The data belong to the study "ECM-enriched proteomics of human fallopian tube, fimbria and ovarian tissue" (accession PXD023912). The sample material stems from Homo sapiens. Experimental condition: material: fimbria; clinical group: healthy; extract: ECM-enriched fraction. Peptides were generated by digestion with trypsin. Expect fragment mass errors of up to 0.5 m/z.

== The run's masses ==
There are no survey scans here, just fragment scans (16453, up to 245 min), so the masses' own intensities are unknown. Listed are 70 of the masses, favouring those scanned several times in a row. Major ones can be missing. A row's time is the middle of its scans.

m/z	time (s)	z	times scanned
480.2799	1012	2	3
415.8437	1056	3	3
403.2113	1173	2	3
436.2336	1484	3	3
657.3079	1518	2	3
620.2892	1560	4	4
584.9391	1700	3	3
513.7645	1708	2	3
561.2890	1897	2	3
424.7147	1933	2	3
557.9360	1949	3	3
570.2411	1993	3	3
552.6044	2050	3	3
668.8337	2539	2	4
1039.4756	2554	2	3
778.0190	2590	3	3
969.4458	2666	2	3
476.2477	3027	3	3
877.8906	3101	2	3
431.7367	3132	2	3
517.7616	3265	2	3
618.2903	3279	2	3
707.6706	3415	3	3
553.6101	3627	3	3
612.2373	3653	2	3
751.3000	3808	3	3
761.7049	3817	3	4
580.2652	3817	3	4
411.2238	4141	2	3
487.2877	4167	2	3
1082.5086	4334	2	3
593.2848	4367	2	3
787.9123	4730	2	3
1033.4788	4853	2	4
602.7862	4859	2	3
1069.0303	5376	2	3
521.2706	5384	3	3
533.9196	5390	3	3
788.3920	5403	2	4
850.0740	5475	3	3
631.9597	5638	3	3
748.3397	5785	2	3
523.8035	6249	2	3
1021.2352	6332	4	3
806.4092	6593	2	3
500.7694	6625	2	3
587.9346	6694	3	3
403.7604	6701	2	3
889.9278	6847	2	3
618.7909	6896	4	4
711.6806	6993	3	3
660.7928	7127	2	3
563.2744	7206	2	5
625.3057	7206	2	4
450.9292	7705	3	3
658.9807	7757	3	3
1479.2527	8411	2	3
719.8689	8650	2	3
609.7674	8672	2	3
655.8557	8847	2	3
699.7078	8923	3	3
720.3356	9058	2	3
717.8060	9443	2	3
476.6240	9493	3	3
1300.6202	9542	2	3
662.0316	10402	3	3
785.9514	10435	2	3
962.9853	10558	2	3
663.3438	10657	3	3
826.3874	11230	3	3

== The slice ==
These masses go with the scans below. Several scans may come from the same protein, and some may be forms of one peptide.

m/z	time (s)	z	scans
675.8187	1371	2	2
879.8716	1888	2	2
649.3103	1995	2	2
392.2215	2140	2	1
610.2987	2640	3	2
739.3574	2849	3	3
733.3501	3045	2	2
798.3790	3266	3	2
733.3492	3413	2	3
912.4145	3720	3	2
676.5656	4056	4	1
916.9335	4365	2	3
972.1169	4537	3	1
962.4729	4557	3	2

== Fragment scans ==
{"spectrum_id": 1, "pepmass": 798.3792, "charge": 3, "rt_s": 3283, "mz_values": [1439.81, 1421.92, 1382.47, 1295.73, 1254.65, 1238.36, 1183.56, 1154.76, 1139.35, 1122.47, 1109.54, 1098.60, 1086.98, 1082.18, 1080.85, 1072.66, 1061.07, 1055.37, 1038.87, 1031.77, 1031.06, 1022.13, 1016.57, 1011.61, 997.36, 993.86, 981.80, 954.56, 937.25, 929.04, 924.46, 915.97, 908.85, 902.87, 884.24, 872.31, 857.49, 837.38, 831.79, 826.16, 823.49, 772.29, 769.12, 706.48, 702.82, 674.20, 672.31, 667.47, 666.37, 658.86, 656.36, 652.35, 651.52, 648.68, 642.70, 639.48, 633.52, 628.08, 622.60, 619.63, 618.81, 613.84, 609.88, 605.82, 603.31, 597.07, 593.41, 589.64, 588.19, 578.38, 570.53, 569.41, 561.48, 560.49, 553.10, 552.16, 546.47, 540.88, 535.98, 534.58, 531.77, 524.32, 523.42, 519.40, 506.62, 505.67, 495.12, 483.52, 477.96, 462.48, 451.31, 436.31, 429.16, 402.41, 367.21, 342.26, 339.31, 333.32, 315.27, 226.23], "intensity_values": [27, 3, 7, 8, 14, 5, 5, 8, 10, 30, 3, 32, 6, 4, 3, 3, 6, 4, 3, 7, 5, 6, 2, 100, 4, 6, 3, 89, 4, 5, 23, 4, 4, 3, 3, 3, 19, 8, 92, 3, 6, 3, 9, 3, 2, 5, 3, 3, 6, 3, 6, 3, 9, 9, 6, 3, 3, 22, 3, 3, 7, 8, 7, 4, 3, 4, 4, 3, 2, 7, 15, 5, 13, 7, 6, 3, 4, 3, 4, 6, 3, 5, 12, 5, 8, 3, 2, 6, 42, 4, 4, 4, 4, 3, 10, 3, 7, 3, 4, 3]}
Ions assigned: -
Ranked matches: unassigned

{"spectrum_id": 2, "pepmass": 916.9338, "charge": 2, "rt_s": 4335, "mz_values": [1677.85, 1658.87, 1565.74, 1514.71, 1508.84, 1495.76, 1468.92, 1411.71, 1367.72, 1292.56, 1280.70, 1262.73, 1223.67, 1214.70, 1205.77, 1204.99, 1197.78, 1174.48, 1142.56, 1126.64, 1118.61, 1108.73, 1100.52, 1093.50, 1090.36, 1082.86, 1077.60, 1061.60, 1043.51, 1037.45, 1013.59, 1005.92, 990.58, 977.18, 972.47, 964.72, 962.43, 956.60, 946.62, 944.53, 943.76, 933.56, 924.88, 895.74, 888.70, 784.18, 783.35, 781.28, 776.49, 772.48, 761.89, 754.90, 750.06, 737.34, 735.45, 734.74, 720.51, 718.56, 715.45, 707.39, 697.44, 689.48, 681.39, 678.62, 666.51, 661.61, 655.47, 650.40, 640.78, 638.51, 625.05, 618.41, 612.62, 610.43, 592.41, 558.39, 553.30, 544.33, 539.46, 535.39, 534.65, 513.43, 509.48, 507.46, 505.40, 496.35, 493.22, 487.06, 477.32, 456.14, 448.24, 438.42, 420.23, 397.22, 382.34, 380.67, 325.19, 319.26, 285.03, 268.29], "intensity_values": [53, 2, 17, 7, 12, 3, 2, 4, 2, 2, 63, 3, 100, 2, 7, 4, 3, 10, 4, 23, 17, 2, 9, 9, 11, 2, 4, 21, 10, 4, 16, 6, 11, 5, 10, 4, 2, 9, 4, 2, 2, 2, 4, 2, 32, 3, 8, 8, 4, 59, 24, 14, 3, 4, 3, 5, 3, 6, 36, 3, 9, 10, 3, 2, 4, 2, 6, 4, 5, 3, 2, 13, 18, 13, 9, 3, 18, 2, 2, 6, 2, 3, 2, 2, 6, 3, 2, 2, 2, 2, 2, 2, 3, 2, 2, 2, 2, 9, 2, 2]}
Ions assigned:
- y3, 319.26
- y4, 448.24
- y5, 505.40
- y6, 618.41
- y7, 715.45
- y8, 772.48
- y10, 956.60
- y11, 1013.59
- y11++, 507.46
- y12, 1126.64
- y13, 1223.67
- y13++, 612.62
- y14, 1280.70
- y15, 1411.71
- y16, 1508.84
- y16++, 754.90
- y17, 1565.74
- y17++, 783.35
- y19++, 888.70
- b4, 325.19
- b6, 553.30
- b7, 610.43
- b8, 707.39
- b11, 990.58
- b12, 1061.60
- b13, 1118.61
- b17, 1514.71
- b19, 1658.87
- y13-H2O, 1205.77
- y14-H2O, 1262.73
- b6-H2O, 535.39
- b7-H2O, 592.41
- b8-H2O, 689.48
- b11-H2O, 972.47
- b12-H2O, 1043.51
- b13-H2O, 1100.52
- b14-H2O, 1197.78
- b16-H2O, 1367.72
- y7-H2O or y15-H2O++, 697.44
Ranked matches:
#1 GPP[Oxidation]GPMGPP[Oxidation]GLAGPP[Oxidation]GESGR (leaning)
Source protein: Collagen alpha-1(I) chain (COL1A1, P02452), if the peptide is right

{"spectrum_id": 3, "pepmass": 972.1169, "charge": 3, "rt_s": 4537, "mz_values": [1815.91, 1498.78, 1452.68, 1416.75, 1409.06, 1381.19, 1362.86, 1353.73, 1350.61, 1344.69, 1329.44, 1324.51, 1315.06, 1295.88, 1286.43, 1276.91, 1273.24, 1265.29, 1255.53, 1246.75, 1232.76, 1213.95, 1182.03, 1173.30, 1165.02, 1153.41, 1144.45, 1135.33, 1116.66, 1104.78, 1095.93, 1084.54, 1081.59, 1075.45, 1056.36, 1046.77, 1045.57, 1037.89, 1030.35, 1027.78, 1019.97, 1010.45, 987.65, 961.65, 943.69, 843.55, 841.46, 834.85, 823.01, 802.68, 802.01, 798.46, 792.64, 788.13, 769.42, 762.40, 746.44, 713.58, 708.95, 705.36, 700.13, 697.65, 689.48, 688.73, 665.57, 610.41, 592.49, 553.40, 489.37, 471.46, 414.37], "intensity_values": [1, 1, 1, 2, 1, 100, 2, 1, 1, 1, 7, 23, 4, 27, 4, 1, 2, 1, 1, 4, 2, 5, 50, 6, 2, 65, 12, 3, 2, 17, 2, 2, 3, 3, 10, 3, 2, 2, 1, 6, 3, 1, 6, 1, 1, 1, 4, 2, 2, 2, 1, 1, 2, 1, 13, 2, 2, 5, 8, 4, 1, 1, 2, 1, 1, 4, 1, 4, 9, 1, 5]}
Ions assigned:
- y5, 489.37
- y7, 689.48
- y11, 987.65
- y12, 1116.66
- y15, 1416.75
- y15++, 708.95
- y22++, 1027.78
- y23++, 1056.36
- y25++, 1153.41
- y25+++, 769.42
- y26++, 1182.03
- y28++, 1295.88
- y29++, 1324.51
- b6, 553.40
- b7, 610.41
- b12, 1045.57
- b17, 1498.78
- b27++, 1213.95
- y4-H2O, 414.37
- y25-H2O++, 1144.45
- y24++ or b25-H2O++, 1104.78
Ranked matches:
#1 GPP[Oxidation]GPMGPPGLAGP[Oxidation]PGESGREGAP[Oxidation]GAEGSP[Oxidation]GR (doubtful)
#2 GP[Oxidation]PGPMGPPGLAGPP[Oxidation]GESGREGAP[Oxidation]GAEGSP[Oxidation]GR (doubtful)
Source protein: Collagen alpha-1(I) chain (COL1A1, P02452), if the peptide is right

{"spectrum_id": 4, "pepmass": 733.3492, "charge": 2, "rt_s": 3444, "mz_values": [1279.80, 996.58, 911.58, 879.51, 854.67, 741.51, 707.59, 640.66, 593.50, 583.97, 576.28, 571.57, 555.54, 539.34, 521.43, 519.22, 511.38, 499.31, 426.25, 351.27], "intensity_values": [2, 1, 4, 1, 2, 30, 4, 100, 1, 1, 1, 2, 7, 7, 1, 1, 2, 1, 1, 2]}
Ions assigned:
- y5, 571.57
- y7, 741.51
- y9, 911.58
- y13, 1279.80
- y13++, 640.66
- b8-H2O, 707.59
Ranked matches:
#1 GEP[Oxidation]GPTGLP[Oxidation]GPP[Oxidation]GER (doubtful)
Source protein: Collagen alpha-1(I) chain (COL1A1, P02452), if the peptide is right

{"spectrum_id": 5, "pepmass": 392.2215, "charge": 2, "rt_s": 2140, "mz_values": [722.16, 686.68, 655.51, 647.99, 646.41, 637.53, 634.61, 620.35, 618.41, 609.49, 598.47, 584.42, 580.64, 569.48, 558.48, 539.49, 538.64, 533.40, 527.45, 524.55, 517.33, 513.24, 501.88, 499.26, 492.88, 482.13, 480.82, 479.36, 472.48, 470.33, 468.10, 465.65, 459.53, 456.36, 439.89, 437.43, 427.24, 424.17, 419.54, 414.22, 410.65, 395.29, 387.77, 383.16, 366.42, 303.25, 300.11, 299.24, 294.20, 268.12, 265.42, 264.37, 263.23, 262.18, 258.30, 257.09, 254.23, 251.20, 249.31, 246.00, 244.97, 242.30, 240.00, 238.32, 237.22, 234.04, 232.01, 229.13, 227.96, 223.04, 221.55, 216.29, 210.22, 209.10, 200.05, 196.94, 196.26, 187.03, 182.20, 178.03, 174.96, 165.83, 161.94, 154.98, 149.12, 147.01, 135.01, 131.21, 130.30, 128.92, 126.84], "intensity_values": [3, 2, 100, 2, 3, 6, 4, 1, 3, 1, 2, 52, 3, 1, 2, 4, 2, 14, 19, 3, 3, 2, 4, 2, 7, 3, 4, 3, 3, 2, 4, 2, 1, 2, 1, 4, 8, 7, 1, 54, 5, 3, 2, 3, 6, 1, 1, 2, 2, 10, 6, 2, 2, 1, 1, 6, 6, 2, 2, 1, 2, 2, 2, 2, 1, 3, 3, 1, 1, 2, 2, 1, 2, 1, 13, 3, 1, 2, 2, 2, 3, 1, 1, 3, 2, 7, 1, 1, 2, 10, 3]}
Ions assigned:
- y1, 147.01
- y4, 414.22
- y5, 527.45
- y6, 584.42
- y7, 655.51
- b2, 128.92
- b3, 200.05
- b4, 257.09
- b3-H2O, 182.20
Ranked matches:
#1 GAAGLP[Oxidation]GPK (tentative)
#2 GAAGLPGP[Oxidation]K (doubtful)
Source protein: Collagen alpha-1(I) chain (COL1A1, P02452), if the peptide is right

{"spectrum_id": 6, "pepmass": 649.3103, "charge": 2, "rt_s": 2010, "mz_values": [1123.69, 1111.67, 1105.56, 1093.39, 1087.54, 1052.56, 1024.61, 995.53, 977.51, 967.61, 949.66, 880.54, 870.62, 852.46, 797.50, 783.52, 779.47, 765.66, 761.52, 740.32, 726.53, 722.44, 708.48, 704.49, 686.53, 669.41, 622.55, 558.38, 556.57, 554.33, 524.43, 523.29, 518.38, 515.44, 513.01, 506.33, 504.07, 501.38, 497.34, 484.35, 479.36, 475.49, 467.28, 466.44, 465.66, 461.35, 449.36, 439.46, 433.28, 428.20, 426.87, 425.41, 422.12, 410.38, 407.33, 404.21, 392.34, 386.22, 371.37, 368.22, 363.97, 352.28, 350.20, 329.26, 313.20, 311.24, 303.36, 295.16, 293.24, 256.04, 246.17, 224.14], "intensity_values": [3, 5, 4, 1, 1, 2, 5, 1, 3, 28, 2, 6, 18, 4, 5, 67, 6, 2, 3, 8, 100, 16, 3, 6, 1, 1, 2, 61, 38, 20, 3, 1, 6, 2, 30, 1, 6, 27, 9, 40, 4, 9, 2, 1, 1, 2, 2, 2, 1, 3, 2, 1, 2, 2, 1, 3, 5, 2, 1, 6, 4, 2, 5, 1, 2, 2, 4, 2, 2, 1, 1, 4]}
Ions assigned:
- y3, 303.36
- y4, 404.21
- y5, 501.38
- y6, 558.38
- y8, 726.53
- y8++, 363.97
- y9, 783.52
- y9++, 392.34
- y10, 870.62
- y11, 967.61
- y12++, 513.01
- y13, 1111.67
- y13++, 556.57
- b5, 428.20
- b6, 515.44
- b8, 669.41
- b9, 740.32
- b10, 797.50
- b12, 995.53
- b13, 1052.56
- b14, 1123.69
- y4-H2O, 386.22
- y8-H2O, 708.48
- y10-H2O, 852.46
- y11-H2O++, 475.49
- b4-H2O, 313.20
- b5-H2O, 410.38
- b6-H2O, 497.34
- b7-H2O, 554.33
- b9-H2O, 722.44
- b10-H2O, 779.47
- b12-H2O, 977.51
- b14-H2O, 1105.56
- y11++ or y5-NH3, 484.35
Ranked matches:
#1 GESGPSGPAGPTGAR (confident)
Source protein: Collagen alpha-1(I) chain (COL1A1, P02452)

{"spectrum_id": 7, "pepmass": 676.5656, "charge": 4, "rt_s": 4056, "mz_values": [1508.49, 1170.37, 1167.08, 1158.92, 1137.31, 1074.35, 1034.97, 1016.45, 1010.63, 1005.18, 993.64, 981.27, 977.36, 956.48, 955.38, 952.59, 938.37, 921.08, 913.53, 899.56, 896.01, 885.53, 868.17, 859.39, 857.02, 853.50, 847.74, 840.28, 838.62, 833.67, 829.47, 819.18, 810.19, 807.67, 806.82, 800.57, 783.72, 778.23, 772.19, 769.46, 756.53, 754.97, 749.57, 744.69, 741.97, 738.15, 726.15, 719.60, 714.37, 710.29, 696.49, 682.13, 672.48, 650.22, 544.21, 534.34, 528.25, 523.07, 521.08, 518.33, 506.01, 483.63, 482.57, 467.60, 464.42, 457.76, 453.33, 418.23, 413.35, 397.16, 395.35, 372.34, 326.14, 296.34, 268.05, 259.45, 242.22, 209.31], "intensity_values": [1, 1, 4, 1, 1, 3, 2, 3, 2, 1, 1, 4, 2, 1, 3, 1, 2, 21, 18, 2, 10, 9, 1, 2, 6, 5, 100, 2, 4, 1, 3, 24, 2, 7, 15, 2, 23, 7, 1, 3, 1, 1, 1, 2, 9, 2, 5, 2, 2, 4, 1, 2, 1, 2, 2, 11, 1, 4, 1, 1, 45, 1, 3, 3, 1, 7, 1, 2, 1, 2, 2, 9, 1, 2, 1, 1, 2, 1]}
Ions assigned:
- y10, 913.53
- y11, 1010.63
- y11++, 506.01
- y12++, 534.34
- y28+++, 859.39
- b17++, 783.72
- b18++, 819.18
- b19++, 847.74
- b20++, 896.01
- b22++, 981.27
- b23++, 1016.45
- b24++, 1074.35
- y4 or y8++, 372.34
Ranked matches:
#1 GAP[Oxidation]GDRGEP[Oxidation]GPP[Oxidation]GPAGFAGPP[Oxidation]GADGQPGAK (doubtful)
Source protein: Collagen alpha-1(I) chain (COL1A1, P02452), if the peptide is right

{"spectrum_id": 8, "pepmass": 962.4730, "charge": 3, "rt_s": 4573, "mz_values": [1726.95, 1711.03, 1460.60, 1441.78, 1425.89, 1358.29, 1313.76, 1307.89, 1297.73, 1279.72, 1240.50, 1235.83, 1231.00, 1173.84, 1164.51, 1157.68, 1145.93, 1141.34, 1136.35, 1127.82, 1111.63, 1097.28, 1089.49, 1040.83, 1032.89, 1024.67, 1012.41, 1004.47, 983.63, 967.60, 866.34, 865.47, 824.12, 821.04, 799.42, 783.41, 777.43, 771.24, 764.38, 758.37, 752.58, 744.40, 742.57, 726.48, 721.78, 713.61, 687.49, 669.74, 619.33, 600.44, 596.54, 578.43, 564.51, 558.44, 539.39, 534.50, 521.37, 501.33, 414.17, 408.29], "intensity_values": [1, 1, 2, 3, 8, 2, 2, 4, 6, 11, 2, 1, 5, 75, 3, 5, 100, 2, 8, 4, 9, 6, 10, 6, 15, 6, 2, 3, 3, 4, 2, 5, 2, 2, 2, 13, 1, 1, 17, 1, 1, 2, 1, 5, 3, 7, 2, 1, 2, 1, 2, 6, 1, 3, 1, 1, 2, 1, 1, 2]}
Ions assigned: -
Ranked matches: unknown

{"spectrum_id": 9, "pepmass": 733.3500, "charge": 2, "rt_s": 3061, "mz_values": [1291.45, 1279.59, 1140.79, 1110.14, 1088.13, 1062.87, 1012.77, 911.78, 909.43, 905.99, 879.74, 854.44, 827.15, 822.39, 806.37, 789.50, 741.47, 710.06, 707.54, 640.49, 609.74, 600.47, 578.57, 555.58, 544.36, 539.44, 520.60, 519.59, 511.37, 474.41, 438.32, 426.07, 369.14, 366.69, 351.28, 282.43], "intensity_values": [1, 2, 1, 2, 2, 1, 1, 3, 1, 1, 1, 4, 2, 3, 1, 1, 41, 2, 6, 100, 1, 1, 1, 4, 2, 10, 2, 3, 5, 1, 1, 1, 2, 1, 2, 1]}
Ions assigned:
- y7, 741.47
- y8, 854.44
- y13, 1279.59
- y13++, 640.49
- b9, 822.39
- b8-H2O, 707.54
Ranked matches:
#1 GEP[Oxidation]GPTGLPGP[Oxidation]P[Oxidation]GER (doubtful)
#2 GEP[Oxidation]GPTGLP[Oxidation]GPP[Oxidation]GER (doubtful)
Source protein: Collagen alpha-1(I) chain (COL1A1, P02452), if the peptide is right

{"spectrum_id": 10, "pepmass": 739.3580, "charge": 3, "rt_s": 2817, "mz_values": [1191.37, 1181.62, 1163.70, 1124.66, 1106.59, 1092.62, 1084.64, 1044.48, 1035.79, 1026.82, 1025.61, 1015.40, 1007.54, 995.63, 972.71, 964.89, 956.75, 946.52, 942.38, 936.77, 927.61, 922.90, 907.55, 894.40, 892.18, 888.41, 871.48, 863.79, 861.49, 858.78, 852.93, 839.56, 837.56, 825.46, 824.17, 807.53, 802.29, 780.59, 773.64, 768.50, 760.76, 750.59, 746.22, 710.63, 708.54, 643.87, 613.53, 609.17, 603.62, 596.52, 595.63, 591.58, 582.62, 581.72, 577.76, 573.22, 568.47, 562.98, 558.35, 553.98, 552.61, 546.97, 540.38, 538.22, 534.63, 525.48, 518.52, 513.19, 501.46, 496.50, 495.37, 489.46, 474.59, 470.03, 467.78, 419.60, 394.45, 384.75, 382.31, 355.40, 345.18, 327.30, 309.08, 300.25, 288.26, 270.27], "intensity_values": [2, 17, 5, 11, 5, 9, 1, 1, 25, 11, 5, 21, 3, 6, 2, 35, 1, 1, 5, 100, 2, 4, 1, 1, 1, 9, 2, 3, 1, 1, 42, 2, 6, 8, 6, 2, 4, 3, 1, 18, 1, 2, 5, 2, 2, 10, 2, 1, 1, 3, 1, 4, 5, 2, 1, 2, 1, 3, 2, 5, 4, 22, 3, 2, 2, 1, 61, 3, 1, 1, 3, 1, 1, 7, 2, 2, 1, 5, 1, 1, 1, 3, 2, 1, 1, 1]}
Ions assigned:
- y8, 768.50
- y8++, 384.75
- y9, 825.46
- y11++, 518.52
- y12, 1092.62
- y12++, 546.97
- y13++, 596.52
- y16++, 746.22
- y17++, 824.17
- y19++, 888.41
- y20++, 936.77
- y21++, 964.89
- y21+++, 643.87
- y22++, 1015.40
- b9, 839.56
- b11, 1025.61
- b12, 1124.66
- b13, 1181.62
- b13++, 591.58
- b23++, 1035.79
- y6-H2O, 540.38
- b6-H2O, 495.37
- b11-H2O, 1007.54
- b12-H2O, 1106.59
- b12-H2O++, 553.98
- b13-H2O, 1163.70
- b23-H2O++, 1026.82
- b6-H2O isotope, 496.50
Ranked matches:
#1 GETGPAGRP[Oxidation]GEVGPP[Oxidation]GPP[Oxidation]GPAGEK (leaning)
Source protein: Collagen alpha-1(I) chain (COL1A1, P02452), if the peptide is right

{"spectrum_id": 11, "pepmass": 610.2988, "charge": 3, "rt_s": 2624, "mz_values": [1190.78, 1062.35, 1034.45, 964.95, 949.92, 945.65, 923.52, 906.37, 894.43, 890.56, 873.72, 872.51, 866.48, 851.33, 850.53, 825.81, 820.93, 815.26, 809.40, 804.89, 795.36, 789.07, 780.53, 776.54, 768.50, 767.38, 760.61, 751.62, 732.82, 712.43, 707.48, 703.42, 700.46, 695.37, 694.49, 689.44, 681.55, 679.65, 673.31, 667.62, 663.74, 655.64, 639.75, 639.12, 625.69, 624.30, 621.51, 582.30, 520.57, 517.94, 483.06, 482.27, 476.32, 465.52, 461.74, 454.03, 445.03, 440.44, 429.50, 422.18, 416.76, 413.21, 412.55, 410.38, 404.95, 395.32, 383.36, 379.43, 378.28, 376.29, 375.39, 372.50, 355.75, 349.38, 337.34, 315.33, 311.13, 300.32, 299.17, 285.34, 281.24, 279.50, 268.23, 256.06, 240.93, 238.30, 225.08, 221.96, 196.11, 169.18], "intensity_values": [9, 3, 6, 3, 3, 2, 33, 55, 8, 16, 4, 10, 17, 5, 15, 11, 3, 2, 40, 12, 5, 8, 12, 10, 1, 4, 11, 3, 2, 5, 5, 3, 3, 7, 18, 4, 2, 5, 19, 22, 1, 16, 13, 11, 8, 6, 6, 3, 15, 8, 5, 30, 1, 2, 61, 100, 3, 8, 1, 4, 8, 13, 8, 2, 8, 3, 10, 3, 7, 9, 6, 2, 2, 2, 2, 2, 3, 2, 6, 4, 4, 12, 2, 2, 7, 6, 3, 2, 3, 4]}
Ions assigned: -
Ranked matches: no reliable match

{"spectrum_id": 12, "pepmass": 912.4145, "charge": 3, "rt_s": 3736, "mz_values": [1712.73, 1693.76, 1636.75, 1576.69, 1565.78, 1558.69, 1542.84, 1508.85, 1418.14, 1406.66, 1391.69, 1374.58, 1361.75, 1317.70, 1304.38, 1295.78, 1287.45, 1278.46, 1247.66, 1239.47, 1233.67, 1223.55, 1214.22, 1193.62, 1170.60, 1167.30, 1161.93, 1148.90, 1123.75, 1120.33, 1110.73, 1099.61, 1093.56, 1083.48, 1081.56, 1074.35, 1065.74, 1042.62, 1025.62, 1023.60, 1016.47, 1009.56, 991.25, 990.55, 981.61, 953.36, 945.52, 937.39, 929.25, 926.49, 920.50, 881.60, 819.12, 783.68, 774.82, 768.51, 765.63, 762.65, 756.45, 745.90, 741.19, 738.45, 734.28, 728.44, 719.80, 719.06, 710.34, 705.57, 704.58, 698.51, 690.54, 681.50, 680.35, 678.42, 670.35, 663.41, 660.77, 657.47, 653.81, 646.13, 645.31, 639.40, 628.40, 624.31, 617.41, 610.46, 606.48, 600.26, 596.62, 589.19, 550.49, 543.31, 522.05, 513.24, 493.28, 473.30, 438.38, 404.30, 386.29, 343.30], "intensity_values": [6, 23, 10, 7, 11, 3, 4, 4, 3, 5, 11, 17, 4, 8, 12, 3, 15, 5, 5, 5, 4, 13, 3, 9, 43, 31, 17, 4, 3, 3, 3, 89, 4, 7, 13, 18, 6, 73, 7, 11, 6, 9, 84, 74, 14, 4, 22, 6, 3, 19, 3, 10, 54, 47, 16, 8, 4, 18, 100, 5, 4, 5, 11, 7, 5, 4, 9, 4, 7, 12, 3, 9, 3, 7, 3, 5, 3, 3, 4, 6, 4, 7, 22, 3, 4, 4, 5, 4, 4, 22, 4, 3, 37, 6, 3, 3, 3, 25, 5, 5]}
Ions assigned:
- y11, 1042.62
- y11++, 522.05
- y12, 1099.61
- y13, 1170.60
- y14, 1317.70
- y15, 1374.58
- y17, 1542.84
- y22++, 990.55
- y24++, 1083.48
- y25++, 1161.93
- y27++, 1247.66
- y28++, 1304.38
- b8, 756.45
- b10, 926.49
- b11, 1023.60
- b13, 1193.62
- b15, 1361.75
- b15++, 681.50
- b17, 1565.78
- b17++, 783.68
- b18, 1636.75
- b18++, 819.12
- b19, 1693.76
- b25++, 1110.73
- y7-H2O, 670.35
- y12-H2O, 1081.56
- y22-H2O++, 981.61
- b8-H2O, 738.45
- a5, 386.29
- a8, 728.44
Ranked matches:
#1 GAP[Oxidation]GDRGEP[Oxidation]GPP[Oxidation]GPAGFAGP[Oxidation]P[Oxidation]GADGQP[Oxidation]GAK (leaning)
#2 GAP[Oxidation]GDRGEP[Oxidation]GPPGP[Oxidation]AGFAGP[Oxidation]P[Oxidation]GADGQP[Oxidation]GAK (doubtful)
Source protein: Collagen alpha-1(I) chain (COL1A1, P02452), if the peptide is right

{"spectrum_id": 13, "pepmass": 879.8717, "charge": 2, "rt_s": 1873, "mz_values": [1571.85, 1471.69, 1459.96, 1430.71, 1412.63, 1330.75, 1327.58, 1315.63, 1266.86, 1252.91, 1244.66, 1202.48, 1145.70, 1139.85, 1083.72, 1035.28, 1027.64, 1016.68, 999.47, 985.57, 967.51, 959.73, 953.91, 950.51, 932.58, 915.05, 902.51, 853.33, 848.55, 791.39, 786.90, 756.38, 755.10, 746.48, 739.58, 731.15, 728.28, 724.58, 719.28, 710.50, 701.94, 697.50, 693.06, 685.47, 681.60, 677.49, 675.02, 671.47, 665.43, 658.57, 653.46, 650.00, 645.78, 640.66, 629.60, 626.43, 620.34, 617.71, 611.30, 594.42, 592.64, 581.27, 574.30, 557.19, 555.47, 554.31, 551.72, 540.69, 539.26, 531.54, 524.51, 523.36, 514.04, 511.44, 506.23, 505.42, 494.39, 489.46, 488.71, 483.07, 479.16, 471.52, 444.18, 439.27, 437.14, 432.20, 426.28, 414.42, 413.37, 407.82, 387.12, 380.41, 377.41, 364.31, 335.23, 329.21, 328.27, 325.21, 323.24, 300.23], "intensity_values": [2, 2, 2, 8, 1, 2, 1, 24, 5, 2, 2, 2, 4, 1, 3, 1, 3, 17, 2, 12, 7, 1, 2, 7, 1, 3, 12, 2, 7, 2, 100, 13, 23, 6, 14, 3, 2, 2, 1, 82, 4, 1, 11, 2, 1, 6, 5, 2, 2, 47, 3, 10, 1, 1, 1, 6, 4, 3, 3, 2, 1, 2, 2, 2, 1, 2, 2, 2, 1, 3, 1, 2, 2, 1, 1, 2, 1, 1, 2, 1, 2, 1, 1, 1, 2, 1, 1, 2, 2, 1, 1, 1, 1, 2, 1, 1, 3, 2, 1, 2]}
Ions assigned:
- y9, 902.51
- y10, 1016.68
- y11, 1145.70
- y13, 1315.63
- y13++, 658.57
- y14++, 701.94
- y16++, 786.90
- b11, 985.57
- b15, 1430.71
- y7-H2O, 756.38
- y10-NH3, 999.47
- y14-H2O++, 693.06
- b11-H2O, 967.51
Ranked matches:
#1 GEP[Oxidation]GSP[Oxidation]GENGAP[Oxidation]GQM[Oxidation]GPR (leaning)
#2 GEP[Oxidation]GSP[Oxidation]GENGAPGQM[Oxidation]GP[Oxidation]R (doubtful)
Source protein: Collagen alpha-1(I) chain (COL1A1, P02452), if the peptide is right

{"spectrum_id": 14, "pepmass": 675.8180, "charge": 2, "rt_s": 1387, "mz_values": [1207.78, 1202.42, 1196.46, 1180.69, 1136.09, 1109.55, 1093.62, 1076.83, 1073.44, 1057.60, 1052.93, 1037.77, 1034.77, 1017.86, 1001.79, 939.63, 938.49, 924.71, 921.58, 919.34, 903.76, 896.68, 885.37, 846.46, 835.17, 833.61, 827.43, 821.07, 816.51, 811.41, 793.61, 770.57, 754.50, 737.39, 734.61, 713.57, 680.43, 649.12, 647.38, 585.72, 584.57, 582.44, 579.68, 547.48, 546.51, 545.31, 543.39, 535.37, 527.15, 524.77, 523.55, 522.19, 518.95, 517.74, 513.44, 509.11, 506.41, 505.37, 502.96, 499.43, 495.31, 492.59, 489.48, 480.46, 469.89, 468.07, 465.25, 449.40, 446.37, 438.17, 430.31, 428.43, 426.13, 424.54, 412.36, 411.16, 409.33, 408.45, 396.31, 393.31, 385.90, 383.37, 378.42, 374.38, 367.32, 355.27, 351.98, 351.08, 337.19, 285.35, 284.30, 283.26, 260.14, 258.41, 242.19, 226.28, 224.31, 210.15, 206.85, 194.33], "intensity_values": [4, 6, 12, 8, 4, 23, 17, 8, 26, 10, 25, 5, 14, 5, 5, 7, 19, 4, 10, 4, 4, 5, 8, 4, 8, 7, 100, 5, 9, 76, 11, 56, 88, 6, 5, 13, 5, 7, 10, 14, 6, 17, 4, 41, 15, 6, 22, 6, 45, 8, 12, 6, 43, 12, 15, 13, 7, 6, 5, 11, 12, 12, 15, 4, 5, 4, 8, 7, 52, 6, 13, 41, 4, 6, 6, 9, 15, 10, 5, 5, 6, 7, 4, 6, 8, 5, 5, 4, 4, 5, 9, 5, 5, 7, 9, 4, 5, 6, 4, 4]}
Ions assigned:
- y2, 260.14
- y4, 430.31
- y5, 527.15
- y6, 584.57
- y8, 754.50
- y9, 811.41
- y11++, 518.95
- y12, 1093.62
- y12++, 547.48
- y13, 1180.69
- y14++, 647.38
- b11, 921.58
- b12, 1034.77
- y2-H2O, 242.19
- y8-NH3, 737.39
- b6-H2O, 522.19
- b13-H2O, 1073.44
Ranked matches:
#1 GP[Oxidation]SGPQGP[Oxidation]GGPP[Oxidation]GP[Oxidation]K (tentative)
#2 GPSGP[Oxidation]QGP[Oxidation]GGPP[Oxidation]GP[Oxidation]K (doubtful)
Source protein: Collagen alpha-1(I) chain (COL1A1, P02452), if the peptide is right

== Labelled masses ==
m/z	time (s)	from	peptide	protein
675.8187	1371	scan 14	GP[Oxidation]SGPQGP[Oxidation]GGPP[Oxidation]GP[Oxidation]K (only a guess)	COL1A1, if the peptide is right
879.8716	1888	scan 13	GEP[Oxidation]GSP[Oxidation]GENGAP[Oxidation]GQM[Oxidation]GPR (uncertain)	COL1A1, if the peptide is right
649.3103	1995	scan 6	GESGPSGPAGPTGAR	COL1A1
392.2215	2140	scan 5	GAAGLP[Oxidation]GPK (only a guess)	COL1A1, if the peptide is right
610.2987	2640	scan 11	unassigned	-
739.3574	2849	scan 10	GETGPAGRP[Oxidation]GEVGPP[Oxidation]GPP[Oxidation]GPAGEK (uncertain)	COL1A1, if the peptide is right
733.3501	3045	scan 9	GEP[Oxidation]GPTGLPGP[Oxidation]P[Oxidation]GER (only a guess)	COL1A1, if the peptide is right
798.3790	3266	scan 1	unassigned	-
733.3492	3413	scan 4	GEP[Oxidation]GPTGLP[Oxidation]GPP[Oxidation]GER (only a guess)	COL1A1, if the peptide is right
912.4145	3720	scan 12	GAP[Oxidation]GDRGEP[Oxidation]GPP[Oxidation]GPAGFAGP[Oxidation]P[Oxidation]GADGQP[Oxidation]GAK (uncertain)	COL1A1, if the peptide is right
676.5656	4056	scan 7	GAP[Oxidation]GDRGEP[Oxidation]GPP[Oxidation]GPAGFAGPP[Oxidation]GADGQPGAK (only a guess)	COL1A1, if the peptide is right
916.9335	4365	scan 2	GPP[Oxidation]GPMGPP[Oxidation]GLAGPP[Oxidation]GESGR (uncertain)	COL1A1, if the peptide is right
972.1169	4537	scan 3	GPP[Oxidation]GPMGPPGLAGP[Oxidation]PGESGREGAP[Oxidation]GAEGSP[Oxidation]GR (only a guess)	COL1A1, if the peptide is right
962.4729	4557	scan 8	unassigned	-